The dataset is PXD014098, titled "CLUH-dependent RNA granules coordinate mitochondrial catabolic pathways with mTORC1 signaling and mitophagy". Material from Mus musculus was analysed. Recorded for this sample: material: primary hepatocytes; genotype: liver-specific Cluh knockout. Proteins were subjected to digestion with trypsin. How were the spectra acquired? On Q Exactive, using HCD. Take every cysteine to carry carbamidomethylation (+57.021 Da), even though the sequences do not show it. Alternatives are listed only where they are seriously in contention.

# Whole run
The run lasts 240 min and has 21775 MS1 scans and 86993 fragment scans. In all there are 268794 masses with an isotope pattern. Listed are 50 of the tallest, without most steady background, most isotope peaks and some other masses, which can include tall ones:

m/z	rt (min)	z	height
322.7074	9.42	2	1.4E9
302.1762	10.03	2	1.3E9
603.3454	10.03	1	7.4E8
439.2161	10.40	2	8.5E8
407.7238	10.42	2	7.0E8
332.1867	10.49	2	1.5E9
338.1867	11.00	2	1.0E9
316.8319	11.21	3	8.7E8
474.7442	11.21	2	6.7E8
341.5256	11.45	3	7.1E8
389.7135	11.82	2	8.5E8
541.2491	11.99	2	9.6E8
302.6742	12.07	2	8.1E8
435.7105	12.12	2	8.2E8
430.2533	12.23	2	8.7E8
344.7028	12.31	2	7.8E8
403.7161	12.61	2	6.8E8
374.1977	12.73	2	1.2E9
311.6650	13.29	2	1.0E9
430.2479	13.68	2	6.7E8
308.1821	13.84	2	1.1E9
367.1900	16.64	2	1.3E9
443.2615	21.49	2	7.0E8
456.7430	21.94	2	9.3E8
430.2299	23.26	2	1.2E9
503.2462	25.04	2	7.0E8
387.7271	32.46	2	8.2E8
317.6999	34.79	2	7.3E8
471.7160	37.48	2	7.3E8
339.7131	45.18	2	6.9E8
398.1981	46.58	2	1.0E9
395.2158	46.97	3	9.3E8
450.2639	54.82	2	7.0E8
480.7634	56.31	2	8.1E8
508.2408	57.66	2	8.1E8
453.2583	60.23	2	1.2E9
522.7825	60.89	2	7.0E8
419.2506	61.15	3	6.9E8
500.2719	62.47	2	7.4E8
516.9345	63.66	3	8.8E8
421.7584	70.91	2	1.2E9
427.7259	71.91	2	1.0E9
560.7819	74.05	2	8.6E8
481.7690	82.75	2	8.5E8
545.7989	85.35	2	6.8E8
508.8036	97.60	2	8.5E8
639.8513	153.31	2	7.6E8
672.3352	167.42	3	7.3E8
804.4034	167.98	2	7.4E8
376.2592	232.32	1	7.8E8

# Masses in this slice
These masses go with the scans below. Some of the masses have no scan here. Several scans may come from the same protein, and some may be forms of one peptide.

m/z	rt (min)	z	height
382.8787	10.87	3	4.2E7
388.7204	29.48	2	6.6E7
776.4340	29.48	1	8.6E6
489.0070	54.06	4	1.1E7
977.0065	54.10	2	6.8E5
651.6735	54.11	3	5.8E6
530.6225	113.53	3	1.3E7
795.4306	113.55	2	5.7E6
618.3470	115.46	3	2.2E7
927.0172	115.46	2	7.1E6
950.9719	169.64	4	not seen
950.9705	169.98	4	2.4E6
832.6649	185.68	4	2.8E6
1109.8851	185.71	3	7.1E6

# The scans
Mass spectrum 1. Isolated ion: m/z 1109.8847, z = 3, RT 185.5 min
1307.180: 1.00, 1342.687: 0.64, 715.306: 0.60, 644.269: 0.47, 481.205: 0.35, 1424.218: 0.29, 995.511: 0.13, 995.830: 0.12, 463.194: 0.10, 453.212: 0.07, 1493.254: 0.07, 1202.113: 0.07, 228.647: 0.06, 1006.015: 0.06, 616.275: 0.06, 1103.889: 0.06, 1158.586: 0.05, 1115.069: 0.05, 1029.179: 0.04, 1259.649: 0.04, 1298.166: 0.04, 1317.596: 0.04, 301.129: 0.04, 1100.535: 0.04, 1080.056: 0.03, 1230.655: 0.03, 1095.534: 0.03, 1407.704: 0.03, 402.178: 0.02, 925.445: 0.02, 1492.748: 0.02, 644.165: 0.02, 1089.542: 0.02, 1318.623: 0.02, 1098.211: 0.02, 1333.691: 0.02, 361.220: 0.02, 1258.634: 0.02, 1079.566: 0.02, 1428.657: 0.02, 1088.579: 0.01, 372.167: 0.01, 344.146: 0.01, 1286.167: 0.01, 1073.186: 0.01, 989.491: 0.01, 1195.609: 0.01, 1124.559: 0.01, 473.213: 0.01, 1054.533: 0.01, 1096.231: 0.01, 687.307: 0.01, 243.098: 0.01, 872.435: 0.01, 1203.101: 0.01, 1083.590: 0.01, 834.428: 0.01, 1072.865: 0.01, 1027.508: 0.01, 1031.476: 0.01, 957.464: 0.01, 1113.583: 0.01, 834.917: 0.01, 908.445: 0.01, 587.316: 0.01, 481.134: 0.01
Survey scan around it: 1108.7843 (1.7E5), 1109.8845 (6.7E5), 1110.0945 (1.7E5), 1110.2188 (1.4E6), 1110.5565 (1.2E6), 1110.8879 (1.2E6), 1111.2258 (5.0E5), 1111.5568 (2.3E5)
Fragment ions: 1307.180 (y24++), 1342.687 (y25++), 715.306 (b6), 644.269 (b5), 481.205 (b4), 1424.218 (y26++), 463.194 (b4-H2O), 453.212 (a4), 1202.113 (y22++), 1006.015 (y18++), 616.275 (a5), 1103.889 (parent-H2O+++), 1158.586 (y21++), 1115.069 (y20++), 1029.179 (y28+++), 1298.166 (y24-H2O++), 301.129 (internal-HY), 402.178 (internal-THY), 925.445 (b8), 1492.748 (y27++), 1333.691 (y25-H2O++), 361.220 (y3), 1258.634 (y23++), 372.167 (internal-HYA), 344.146 (b3), 473.213 (internal-THYA), 687.307 (a6), 243.098 (b2), 834.428 (y15++), 587.316 (y5)
Proposed sequence: [Acetyl]-AETHYAPLSSAFPFVTSYQTGSSRLPEVSR
Confidence: strong
Not ruled out: none
From: Immunity-related GTPase family M protein 1 (Irgm1, Q60766)

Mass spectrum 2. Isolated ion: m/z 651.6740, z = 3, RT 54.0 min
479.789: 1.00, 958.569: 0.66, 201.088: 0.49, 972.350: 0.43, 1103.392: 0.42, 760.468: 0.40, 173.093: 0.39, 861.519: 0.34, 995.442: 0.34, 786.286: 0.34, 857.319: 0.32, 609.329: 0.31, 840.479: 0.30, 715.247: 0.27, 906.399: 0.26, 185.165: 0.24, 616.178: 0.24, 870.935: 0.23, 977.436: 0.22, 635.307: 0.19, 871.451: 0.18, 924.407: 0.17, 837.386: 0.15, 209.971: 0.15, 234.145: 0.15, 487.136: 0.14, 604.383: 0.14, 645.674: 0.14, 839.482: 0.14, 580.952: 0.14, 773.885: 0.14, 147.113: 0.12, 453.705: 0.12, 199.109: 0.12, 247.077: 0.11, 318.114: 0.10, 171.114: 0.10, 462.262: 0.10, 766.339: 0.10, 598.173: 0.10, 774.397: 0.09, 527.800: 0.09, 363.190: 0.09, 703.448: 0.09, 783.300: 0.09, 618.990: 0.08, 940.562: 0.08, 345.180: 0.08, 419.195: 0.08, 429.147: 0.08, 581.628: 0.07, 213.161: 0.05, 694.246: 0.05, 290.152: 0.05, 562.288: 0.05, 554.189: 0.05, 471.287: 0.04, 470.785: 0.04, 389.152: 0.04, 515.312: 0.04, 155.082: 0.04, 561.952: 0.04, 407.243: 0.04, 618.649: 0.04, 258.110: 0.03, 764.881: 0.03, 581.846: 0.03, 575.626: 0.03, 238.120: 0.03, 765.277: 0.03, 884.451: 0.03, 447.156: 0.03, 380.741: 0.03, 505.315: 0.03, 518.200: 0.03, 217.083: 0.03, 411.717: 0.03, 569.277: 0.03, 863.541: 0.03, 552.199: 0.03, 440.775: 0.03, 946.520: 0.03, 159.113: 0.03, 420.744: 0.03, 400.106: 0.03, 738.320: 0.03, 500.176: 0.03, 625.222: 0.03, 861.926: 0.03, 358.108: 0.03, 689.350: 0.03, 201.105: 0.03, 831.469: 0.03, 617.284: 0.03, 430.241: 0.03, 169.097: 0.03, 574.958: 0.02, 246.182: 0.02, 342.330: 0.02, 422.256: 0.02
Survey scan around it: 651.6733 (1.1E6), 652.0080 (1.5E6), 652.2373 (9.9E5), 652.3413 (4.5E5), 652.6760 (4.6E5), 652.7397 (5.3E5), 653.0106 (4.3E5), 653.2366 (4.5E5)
Fragment ions: 479.789 (y9++), 958.569 (y9), 760.468 (y7), 861.519 (y8), 995.442 (b10), 906.399 (b9-H2O), 185.165 (a2), 870.935 (y17++), 977.436 (b10-H2O), 924.407 (b9), 837.386 (b8), 604.383 (y5), 645.674 (parent-H2O+++), 773.885 (y15++), 147.113 (y1), 453.705 (b9-H2O++), 199.109 (internal-PT), 171.114 (internal-IG), 766.339 (b7), 703.448 (y6), 940.562 (y9-H2O), 419.195 (b8++), 213.161 (b2), 562.288 (y16+++ isotope), 471.287 (y9-H2O++ isotope), 470.785 (y9-H2O++), 515.312 (y10++), 561.952 (y16+++), 407.243 (b4), 618.649 (y18+++), 764.881 (y15-H2O++), 380.741 (y7++), 505.315 (y4), 861.926 (y17-H2O++), 169.097 (internal-AP), 422.256 (y8-H2O++)
Proposed sequence: VIGHDEDASAPTGVVRTTK
Confidence: very strong
Not ruled out: none
From: Immunity-related GTPase family M protein 1 (Irgm1, Q60766)

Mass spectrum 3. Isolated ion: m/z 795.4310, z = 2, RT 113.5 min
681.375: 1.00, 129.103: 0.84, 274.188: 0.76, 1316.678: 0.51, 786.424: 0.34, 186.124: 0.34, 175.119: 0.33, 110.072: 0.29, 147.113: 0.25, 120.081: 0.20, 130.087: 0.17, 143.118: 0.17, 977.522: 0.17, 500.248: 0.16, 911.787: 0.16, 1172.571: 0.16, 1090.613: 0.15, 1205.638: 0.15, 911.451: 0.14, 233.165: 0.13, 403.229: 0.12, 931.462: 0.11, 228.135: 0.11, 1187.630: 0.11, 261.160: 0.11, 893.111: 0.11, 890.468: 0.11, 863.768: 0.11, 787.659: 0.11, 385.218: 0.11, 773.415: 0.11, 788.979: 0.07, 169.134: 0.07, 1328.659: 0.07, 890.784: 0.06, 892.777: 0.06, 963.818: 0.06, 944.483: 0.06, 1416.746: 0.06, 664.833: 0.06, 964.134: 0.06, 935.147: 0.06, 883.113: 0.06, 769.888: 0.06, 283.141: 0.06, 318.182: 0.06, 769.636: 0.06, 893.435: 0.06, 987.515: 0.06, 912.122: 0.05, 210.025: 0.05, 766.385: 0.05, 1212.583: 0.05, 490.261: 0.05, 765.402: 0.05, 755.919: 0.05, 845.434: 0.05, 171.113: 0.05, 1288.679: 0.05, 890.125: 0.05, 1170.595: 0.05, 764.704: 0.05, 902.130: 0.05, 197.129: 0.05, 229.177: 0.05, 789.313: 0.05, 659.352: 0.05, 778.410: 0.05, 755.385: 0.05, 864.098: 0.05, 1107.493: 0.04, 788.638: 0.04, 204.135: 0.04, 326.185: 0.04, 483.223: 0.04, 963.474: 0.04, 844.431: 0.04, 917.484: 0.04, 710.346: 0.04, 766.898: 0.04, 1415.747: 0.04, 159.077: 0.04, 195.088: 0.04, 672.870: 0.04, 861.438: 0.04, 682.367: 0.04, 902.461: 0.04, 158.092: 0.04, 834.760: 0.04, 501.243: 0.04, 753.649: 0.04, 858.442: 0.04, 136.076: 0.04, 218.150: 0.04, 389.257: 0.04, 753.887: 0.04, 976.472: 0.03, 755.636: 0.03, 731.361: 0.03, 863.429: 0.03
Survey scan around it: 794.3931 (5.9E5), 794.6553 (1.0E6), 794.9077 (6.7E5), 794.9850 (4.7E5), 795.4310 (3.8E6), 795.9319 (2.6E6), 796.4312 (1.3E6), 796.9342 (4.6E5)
Fragment ions: 681.375 (y12++), 274.188 (y2), 1316.678 (b12), 786.424 (parent-H2O++), 175.119 (y1), 977.522 (y9), 500.248 (b4), 1090.613 (y10), 1205.638 (y11), 403.229 (y3), 1187.630 (b11), 385.218 (b3), 1416.746 (b13 isotope), 987.515 (b9), 490.261 (y4), 1288.679 (a12), 1170.595 (b11-NH3), 483.223 (b4-NH3), 1415.747 (b13), 672.870 (y12-NH3++), 158.092 (y1-NH3)
Proposed sequence: LDRDLSTSVLSEVR
Confidence: very strong
Not ruled out: none
From: Immunity-related GTPase family M protein 1 (Irgm1, Q60766)

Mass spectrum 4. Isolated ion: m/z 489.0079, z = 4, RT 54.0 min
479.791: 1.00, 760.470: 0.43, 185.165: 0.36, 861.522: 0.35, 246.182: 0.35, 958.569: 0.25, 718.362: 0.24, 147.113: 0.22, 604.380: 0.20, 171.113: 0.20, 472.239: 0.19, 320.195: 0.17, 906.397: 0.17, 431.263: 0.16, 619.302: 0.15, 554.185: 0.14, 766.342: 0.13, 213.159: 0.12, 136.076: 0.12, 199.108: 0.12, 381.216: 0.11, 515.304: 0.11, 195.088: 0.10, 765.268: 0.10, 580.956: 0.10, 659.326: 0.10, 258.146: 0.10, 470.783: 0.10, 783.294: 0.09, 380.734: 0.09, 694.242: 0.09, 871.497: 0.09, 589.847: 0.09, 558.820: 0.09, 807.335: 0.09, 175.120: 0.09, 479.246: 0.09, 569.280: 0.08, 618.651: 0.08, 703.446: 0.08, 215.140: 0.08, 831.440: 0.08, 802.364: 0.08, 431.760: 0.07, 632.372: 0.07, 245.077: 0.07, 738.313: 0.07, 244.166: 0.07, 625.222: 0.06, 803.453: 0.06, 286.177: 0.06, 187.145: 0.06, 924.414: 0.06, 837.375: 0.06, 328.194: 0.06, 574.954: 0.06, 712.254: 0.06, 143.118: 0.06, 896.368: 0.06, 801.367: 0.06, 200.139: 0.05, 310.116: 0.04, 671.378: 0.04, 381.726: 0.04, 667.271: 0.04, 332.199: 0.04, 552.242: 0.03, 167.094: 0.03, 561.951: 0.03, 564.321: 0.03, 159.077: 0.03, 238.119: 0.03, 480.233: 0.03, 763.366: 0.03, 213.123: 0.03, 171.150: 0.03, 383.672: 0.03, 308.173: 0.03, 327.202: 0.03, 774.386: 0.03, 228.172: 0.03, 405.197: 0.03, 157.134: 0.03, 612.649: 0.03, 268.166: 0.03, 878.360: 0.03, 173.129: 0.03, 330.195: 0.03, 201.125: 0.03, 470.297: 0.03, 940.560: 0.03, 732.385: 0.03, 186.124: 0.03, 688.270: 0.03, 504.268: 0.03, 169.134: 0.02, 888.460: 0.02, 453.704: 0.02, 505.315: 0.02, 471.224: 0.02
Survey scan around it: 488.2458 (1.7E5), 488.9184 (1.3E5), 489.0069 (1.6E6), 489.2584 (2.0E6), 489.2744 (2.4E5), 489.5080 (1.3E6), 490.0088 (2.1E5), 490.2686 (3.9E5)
Same neutral mass as scan 2, at another charge and at about the same time. Shared peaks include scan 2's y7, y7++, y8, y9, y9++, y10++, y16+++ and y18+++.
Fragment ions: 479.791 (y9++), 760.470 (y7), 185.165 (a2), 861.522 (y8), 958.569 (y9), 147.113 (y1), 604.380 (y5), 171.113 (internal-IG), 320.195 (y9+++), 906.397 (b9-H2O), 431.263 (y8++), 766.342 (b7), 213.159 (b2), 199.108 (internal-PT), 515.304 (y10++), 195.088 (internal-GH), 580.956 (y17+++), 258.146 (internal-TGV), 470.783 (y9-H2O++), 380.734 (y7++), 558.820 (y11++), 569.280 (b17+++), 618.651 (y18+++), 703.446 (y6), 245.077 (internal-DE), 924.414 (b9), 837.375 (b8), 143.118 (internal-IG-CO), 310.116 (internal-GHD), 167.094 (internal-GH-CO), 561.951 (y16+++), 159.077 (internal-AS), 383.672 (b7++), 308.173 (internal-IGH), 940.560 (y9-H2O), 453.704 (b9-H2O++), 505.315 (y4)
Proposed sequence: VIGHDEDASAPTGVVRTTK
Confidence: very strong
Not ruled out: none
From: Immunity-related GTPase family M protein 1 (Irgm1, Q60766)

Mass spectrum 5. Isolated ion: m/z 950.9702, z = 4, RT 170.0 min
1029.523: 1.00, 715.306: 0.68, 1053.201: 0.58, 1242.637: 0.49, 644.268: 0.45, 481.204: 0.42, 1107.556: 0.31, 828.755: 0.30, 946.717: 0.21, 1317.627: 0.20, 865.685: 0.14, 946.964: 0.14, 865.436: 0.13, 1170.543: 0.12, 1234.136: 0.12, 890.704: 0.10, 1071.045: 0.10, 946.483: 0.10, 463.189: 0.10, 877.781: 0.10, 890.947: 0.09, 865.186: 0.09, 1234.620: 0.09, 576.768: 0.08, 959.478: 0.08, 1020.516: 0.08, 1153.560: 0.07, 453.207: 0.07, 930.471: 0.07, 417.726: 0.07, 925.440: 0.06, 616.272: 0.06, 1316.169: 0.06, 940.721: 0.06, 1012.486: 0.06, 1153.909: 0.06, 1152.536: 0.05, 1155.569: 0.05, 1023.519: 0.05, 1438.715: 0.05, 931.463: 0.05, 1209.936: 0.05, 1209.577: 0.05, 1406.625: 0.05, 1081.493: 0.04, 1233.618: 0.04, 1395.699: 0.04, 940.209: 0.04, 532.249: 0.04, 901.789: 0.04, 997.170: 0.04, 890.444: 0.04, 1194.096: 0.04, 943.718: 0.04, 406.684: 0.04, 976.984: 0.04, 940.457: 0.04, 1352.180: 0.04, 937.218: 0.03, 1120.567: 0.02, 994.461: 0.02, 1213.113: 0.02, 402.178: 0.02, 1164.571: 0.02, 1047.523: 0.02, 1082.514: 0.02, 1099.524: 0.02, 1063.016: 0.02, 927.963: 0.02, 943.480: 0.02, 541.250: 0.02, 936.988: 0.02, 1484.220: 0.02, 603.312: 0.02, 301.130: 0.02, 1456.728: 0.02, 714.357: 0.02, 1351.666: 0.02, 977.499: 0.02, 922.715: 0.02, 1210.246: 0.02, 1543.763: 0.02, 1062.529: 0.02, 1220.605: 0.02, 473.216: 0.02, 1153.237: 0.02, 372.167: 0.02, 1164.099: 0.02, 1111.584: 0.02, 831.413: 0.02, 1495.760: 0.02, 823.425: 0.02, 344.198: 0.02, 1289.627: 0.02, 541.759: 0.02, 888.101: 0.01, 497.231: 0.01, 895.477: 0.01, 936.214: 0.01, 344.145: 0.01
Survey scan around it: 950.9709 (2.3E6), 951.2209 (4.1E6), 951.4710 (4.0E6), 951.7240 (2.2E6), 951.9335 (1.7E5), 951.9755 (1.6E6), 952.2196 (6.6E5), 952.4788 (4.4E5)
Relative to scan 1, the neutral mass is about 473.22 Da heavier. Shared peaks include that scan's b3, b4, b5, b6 and b8. Moved by the same mass, divided by the ion's charge: that scan's y15++ to 1071.045 (y19++ here), y18++ to 1242.637 (y22++ here), y20++ to 1351.666 (y24++ here), y22++ to 1438.715 (y26++ here), y24++ to 1543.763 (y28++ here).
Fragment ions: 1029.523 (y28+++), 715.306 (b6), 1053.201 (y29+++), 1242.637 (y22++), 644.268 (b5), 481.204 (b4), 1107.556 (y30+++), 828.755 (y22+++), 946.717 (parent-NH3++++), 1317.627 (b12), 865.685 (y31++++ 2nd isotope), 946.964 (parent-NH3++++ isotope), 865.436 (y31++++ isotope), 1170.543 (b11), 1234.136 (y22-NH3++), 1071.045 (y19++), 946.483 (parent-H2O++++), 463.189 (b4-H2O), 877.781 (y23+++), 865.186 (y31++++), 576.768 (b11-H2O++), 959.478 (y26+++), 1020.516 (y18++), 453.207 (a4), 930.471 (y25+++), 417.726 (y7++), 925.440 (b8), 616.272 (a5), 1316.169 (y23++), 1012.486 (b9), 1152.536 (b11-H2O), 1438.715 (y26++), 1209.577 (b33+++), 1081.493 (b10-H2O), 1233.618 (y22-H2O++), 997.170 (y27+++), 890.444 (y32++++), 1194.096 (y21++), 406.684 (b7++), 976.984 (y17++), 1120.567 (y20++), 994.461 (b9-H2O), 402.178 (internal-THY), 1099.524 (b10), 541.250 (b10-H2O++), 1484.220 (b27++), 603.312 (internal-PLSSAF), 301.130 (internal-HY), 714.357 (y19+++), 1351.666 (y24++), 1543.763 (y28++), 1062.529 (y19-NH3++), 473.216 (internal-THYA), 1153.237 (y31+++), 372.167 (internal-HYA), 1111.584 (y20-H2O++), 344.198 (internal-PFV), 895.477 (y16++), 344.145 (b3)
Proposed sequence: [Acetyl]-AETHYAPLSSAFPFVTSYQTGSSRLPEVSRSTER
Confidence: very strong
Not ruled out: none
From: Immunity-related GTPase family M protein 1 (Irgm1, Q60766)

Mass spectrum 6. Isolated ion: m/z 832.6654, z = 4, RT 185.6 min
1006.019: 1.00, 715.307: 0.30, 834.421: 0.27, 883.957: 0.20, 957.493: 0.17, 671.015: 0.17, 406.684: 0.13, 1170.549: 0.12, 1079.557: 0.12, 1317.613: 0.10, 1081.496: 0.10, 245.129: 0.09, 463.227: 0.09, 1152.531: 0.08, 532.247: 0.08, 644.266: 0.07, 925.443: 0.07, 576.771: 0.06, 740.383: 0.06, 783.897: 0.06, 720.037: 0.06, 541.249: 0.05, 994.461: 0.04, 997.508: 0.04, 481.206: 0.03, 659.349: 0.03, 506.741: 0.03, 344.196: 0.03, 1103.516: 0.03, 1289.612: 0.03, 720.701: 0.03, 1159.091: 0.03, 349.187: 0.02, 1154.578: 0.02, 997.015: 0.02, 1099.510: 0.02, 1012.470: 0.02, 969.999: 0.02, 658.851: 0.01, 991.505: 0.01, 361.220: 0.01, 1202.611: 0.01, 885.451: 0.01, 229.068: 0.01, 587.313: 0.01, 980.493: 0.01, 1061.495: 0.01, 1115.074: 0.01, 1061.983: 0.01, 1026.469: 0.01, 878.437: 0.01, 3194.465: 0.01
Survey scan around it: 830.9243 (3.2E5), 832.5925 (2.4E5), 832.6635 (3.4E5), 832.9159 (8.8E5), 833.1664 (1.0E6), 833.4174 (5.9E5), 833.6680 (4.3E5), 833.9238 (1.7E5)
The same neutral mass as scan 1, in a different charge state and at about the same time. Shared peaks include that scan's b5, b6, b8, y3, y5, y15++, y18++ and y20++.
Fragment ions: 1006.019 (y18++), 715.307 (b6), 834.421 (y15++), 883.957 (y16++), 957.493 (y17++), 671.015 (y18+++), 406.684 (b7++), 1170.549 (b11), 1079.557 (y19++), 1317.613 (b12), 1081.496 (b10-H2O), 245.129 (y2-NH3), 463.227 (b8++), 1152.531 (b11-H2O), 644.266 (b5), 925.443 (b8), 576.771 (b11-H2O++), 740.383 (y13++), 783.897 (y14++), 720.037 (y19+++), 541.249 (b10-H2O++), 994.461 (b9-H2O), 997.508 (y18-NH3++), 481.206 (b4), 506.741 (b9++), 344.196 (y9+++), 1289.612 (a12), 997.015 (y18-H2O++), 1099.510 (b10), 1012.470 (b9), 658.851 (y12++), 361.220 (y3), 587.313 (y5), 1061.495 (b19-H2O++), 1115.074 (y20++), 1061.983 (b19-NH3++)
Proposed sequence: [Acetyl]-AETHYAPLSSAFPFVTSYQTGSSRLPEVSR
Confidence: very strong
Not ruled out: none
From: Immunity-related GTPase family M protein 1 (Irgm1, Q60766)

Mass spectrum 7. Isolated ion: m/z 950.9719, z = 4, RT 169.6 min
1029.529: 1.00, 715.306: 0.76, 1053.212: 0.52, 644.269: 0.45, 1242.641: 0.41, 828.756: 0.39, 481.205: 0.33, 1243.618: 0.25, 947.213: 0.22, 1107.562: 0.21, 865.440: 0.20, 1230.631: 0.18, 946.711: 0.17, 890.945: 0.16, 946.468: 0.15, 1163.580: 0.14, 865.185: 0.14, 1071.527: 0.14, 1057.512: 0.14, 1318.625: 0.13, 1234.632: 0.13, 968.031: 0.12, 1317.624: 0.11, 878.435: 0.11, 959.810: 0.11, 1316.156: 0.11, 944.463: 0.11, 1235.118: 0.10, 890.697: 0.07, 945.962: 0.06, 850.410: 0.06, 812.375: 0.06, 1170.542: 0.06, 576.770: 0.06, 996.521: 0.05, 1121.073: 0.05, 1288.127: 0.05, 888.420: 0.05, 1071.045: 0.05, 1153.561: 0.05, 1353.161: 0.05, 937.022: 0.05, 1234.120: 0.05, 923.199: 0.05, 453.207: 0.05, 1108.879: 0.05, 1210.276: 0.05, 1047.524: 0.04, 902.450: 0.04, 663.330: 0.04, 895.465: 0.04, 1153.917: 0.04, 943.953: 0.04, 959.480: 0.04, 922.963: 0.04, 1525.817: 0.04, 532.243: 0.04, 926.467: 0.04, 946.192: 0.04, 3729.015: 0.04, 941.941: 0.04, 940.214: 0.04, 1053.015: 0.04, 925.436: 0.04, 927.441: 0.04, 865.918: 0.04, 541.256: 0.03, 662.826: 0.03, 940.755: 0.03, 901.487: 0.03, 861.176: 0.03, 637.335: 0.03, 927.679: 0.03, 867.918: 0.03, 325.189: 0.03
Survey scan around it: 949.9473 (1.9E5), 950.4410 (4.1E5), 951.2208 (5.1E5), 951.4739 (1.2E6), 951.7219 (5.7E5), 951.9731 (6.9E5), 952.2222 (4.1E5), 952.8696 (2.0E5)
The same precursor as scan 5 and at about the same time. Shared peaks include scan 5's y22++, y22+++, y23++, y26+++, y28+++, y29+++, y30+++ and y31++++.
Fragment ions: 1029.529 (y28+++), 715.306 (b6), 1053.212 (y29+++), 644.269 (b5), 1242.641 (y22++), 828.756 (y22+++), 481.205 (b4), 1107.562 (y30+++), 865.440 (y31++++ isotope), 946.711 (parent-NH3++++), 946.468 (parent-H2O++++), 865.185 (y31++++), 1318.625 (b12 isotope), 1234.632 (y22-NH3++ isotope), 1317.624 (b12), 959.810 (y26+++ isotope), 1316.156 (y23++), 1170.542 (b11), 576.770 (b11-H2O++), 1071.045 (y19++), 1234.120 (y22-NH3++), 453.207 (a4), 895.465 (y16++), 959.480 (y26+++), 925.436 (b8), 541.256 (b10-H2O++)
Proposed sequence: [Acetyl]-AETHYAPLSSAFPFVTSYQTGSSRLPEVSRSTER
Confidence: weak
Not ruled out: none
From: Immunity-related GTPase family M protein 1 (Irgm1, Q60766), if the peptide is right

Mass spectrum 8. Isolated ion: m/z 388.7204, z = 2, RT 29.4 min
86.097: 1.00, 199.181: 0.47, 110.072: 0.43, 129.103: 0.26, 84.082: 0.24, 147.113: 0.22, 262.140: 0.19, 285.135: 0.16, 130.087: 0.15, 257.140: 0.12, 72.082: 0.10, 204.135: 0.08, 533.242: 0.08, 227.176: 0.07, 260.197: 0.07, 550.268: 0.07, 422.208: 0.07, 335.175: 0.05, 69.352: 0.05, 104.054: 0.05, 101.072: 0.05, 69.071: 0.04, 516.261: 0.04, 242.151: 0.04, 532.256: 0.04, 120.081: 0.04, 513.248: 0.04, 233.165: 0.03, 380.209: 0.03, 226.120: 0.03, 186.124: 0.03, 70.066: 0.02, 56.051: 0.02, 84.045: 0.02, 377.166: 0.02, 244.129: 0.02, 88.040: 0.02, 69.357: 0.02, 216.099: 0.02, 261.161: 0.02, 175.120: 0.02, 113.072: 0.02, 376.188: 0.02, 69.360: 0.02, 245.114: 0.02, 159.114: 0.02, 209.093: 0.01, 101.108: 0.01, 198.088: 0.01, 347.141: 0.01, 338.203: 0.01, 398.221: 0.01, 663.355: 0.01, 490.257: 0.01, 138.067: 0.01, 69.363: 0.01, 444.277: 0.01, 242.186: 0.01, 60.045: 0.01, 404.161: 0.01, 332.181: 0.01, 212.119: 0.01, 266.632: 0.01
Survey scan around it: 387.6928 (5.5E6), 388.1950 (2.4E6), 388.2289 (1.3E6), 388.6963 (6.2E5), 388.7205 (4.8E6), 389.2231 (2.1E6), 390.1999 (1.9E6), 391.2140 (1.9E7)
Fragment ions: 86.097 (imm(L/I)), 199.181 (a2), 129.103 (y1-H2O), 84.082 (imm(K-NH3)), 147.113 (y1), 130.087 (y1-NH3), 204.135 (y2), 533.242 (y5-NH3), 227.176 (b2), 550.268 (y5), 422.208 (y4), 335.175 (y3), 104.054 (imm(M)), 101.072 (imm(Q)), 242.151 (internal-IQ), 532.256 (y5-H2O), 380.209 (parent-NH3++), 186.124 (y2-H2O), 84.045 (imm(Q-NH3)), 216.099 (internal-QS), 101.108 (imm(K)), 198.088 (internal-QS-H2O), 347.141 (internal-QSM), 663.355 (y6), 60.045 (imm(S)), 404.161 (internal-QSMG), 332.181 (y6++), 266.632 (y5-H2O++)
Proposed sequence: IIQSMGK
Confidence: very strong
Not ruled out: none
From: Immunity-related GTPase family M protein 1 (Irgm1, Q60766)

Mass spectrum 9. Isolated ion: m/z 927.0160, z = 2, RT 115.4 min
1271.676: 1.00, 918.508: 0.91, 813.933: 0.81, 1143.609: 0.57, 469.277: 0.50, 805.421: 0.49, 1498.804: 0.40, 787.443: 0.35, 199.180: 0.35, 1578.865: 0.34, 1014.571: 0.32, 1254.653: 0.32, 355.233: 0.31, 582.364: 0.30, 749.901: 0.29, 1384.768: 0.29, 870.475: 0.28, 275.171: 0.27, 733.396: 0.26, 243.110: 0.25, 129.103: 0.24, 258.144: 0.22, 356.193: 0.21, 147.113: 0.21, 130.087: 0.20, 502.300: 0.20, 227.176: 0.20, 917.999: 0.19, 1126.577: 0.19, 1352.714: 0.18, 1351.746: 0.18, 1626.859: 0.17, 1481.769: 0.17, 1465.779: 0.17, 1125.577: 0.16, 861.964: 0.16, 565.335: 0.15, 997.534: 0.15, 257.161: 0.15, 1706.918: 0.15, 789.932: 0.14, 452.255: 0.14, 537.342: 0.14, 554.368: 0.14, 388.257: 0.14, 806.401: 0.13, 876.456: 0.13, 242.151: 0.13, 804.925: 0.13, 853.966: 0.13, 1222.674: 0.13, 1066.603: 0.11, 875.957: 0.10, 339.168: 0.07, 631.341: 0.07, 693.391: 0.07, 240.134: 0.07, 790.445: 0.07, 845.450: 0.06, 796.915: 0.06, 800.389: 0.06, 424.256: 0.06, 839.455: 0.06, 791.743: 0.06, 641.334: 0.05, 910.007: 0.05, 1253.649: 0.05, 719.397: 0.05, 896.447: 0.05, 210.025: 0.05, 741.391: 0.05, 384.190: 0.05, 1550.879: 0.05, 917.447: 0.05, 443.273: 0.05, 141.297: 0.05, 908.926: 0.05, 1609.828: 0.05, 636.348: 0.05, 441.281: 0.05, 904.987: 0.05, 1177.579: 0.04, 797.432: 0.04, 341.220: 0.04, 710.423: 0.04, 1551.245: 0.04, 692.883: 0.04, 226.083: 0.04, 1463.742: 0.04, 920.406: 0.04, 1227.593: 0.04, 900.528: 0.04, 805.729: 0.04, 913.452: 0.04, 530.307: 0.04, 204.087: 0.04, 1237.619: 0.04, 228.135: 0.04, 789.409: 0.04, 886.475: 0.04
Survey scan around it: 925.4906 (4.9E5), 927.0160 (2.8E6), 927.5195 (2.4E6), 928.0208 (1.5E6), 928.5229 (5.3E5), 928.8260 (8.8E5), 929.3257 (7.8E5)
Fragment ions: 1271.676 (y10), 918.508 (parent-NH3++), 813.933 (y13++), 1143.609 (y9), 469.277 (b4), 805.421 (y13-NH3++), 1498.804 (y12), 787.443 (y6), 199.180 (a2), 1578.865 (b13), 1014.571 (y8), 1254.653 (y10-NH3), 355.233 (b3), 582.364 (b5), 749.901 (y12++), 1384.768 (y11), 870.475 (y14++), 275.171 (y2), 733.396 (b12++), 243.110 (internal-QN), 129.103 (y1-H2O), 258.144 (y2-NH3), 356.193 (internal-LQN), 147.113 (y1), 130.087 (y1-NH3), 502.300 (y4), 227.176 (b2), 917.999 (parent-H2O++), 1126.577 (y9-NH3), 1351.746 (b11), 1626.859 (y13), 1481.769 (y12-NH3), 1465.779 (b12), 861.964 (y14-NH3++), 565.335 (b5-NH3), 997.534 (y8-NH3), 257.161 (y2-H2O), 1706.918 (b14), 789.932 (b13++), 452.255 (b4-NH3), 554.368 (a5), 388.257 (y3), 242.151 (internal-LQ), 804.925 (y13-H2O++), 853.966 (b14++), 1066.603 (b9), 631.341 (y5), 693.391 (b6-NH3), 845.450 (b14-NH3++), 839.455 (b7), 1253.649 (y10-H2O), 741.391 (y12-NH3++), 1609.828 (y13-NH3), 636.348 (y10++), 441.281 (a4), 710.423 (b6), 692.883 (y11++), 900.528 (y7), 228.135 (internal-NI)
Proposed sequence: LLQNIQENIRENLQK
Confidence: very strong
Not ruled out: none
From: Immunity-related GTPase family M protein 1 (Irgm1, Q60766)

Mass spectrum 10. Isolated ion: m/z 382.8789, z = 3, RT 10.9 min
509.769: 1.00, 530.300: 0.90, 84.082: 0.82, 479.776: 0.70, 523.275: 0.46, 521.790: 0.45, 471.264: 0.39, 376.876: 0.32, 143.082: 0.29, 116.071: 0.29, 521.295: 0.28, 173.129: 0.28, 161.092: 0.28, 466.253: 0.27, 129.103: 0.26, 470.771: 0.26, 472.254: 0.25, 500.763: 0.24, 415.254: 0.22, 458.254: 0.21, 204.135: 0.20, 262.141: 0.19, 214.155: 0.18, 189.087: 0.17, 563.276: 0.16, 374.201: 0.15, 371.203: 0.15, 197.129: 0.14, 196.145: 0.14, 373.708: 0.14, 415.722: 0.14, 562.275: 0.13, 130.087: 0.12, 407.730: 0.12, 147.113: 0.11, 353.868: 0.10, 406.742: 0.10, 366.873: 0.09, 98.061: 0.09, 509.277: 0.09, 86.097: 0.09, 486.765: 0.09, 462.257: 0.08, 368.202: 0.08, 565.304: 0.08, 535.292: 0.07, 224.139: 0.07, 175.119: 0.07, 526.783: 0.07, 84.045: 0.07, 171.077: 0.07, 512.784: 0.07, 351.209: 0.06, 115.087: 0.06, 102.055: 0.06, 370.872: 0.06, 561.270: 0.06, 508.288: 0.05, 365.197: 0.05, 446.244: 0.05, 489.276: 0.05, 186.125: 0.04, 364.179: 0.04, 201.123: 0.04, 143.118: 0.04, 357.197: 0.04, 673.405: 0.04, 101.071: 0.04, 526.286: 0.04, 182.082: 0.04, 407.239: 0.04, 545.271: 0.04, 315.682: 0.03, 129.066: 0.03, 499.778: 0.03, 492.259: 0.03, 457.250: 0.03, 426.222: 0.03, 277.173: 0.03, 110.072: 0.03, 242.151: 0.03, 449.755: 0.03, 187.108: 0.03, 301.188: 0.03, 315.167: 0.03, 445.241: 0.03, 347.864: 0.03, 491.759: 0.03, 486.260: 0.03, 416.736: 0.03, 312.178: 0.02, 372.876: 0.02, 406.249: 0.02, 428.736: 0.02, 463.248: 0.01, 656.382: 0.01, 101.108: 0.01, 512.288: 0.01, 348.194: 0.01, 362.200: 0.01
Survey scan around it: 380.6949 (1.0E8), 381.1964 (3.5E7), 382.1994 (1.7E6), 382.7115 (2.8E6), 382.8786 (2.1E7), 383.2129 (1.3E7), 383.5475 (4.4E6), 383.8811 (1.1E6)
Fragment ions: 530.300 (y9++), 84.082 (imm(K-NH3)), 479.776 (y8++), 521.790 (y9-NH3++), 471.264 (y4-H2O), 376.876 (parent-H2O+++), 521.295 (y9-H2O++), 161.092 (a2), 129.103 (y1-H2O), 470.771 (y8-H2O++), 472.254 (b8++), 500.763 (b9++), 415.254 (y7++), 204.135 (y2), 189.087 (b2), 130.087 (y1-NH3), 407.730 (b7++), 147.113 (y1), 353.868 (y9+++), 406.742 (y7-NH3++), 86.097 (imm(L/I)), 84.045 (imm(E-H2O)), 171.077 (b2-H2O), 102.055 (imm(E)), 489.276 (y4), 186.125 (y2-H2O), 673.405 (y6), 545.271 (b5), 492.259 (b9-H2O++ isotope), 277.173 (y7+++), 187.108 (y2-NH3), 315.167 (y3-H2O), 491.759 (b9-H2O++), 406.249 (y7-H2O++), 463.248 (b8-H2O++), 101.108 (imm(K))
Proposed sequence: STERALREGK
Confidence: very strong
Not ruled out: none
From: Immunity-related GTPase family M protein 1 (Irgm1, Q60766)

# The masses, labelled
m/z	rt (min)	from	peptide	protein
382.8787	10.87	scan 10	STERALREGK	Irgm1
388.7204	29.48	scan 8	IIQSMGK	Irgm1
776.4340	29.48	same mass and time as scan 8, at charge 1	IIQSMGK	Irgm1
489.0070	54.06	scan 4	VIGHDEDASAPTGVVRTTK	Irgm1
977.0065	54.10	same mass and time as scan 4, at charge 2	VIGHDEDASAPTGVVRTTK	Irgm1
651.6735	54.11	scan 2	VIGHDEDASAPTGVVRTTK	Irgm1
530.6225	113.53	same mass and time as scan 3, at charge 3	LDRDLSTSVLSEVR	Irgm1
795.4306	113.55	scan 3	LDRDLSTSVLSEVR	Irgm1
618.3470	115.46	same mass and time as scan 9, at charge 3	LLQNIQENIRENLQK	Irgm1
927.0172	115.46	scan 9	LLQNIQENIRENLQK	Irgm1
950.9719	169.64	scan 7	[Acetyl]-AETHYAPLSSAFPFVTSYQTGSSRLPEVSRSTER (uncertain)	Irgm1, if the peptide is right
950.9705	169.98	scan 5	[Acetyl]-AETHYAPLSSAFPFVTSYQTGSSRLPEVSRSTER	Irgm1
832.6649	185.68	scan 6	[Acetyl]-AETHYAPLSSAFPFVTSYQTGSSRLPEVSR	Irgm1
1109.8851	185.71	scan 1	[Acetyl]-AETHYAPLSSAFPFVTSYQTGSSRLPEVSR	Irgm1

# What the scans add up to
- Scans 1, 2, 3, 4, 5, 6, 8, 9 and 10: 7 peptides of Immunity-related GTPase family M protein 1 (Irgm1, Q60766). These scans cover residues 18-57, 98-116, 177-183 and 192-220 of its 409 residues. Scan 7 may belong here too.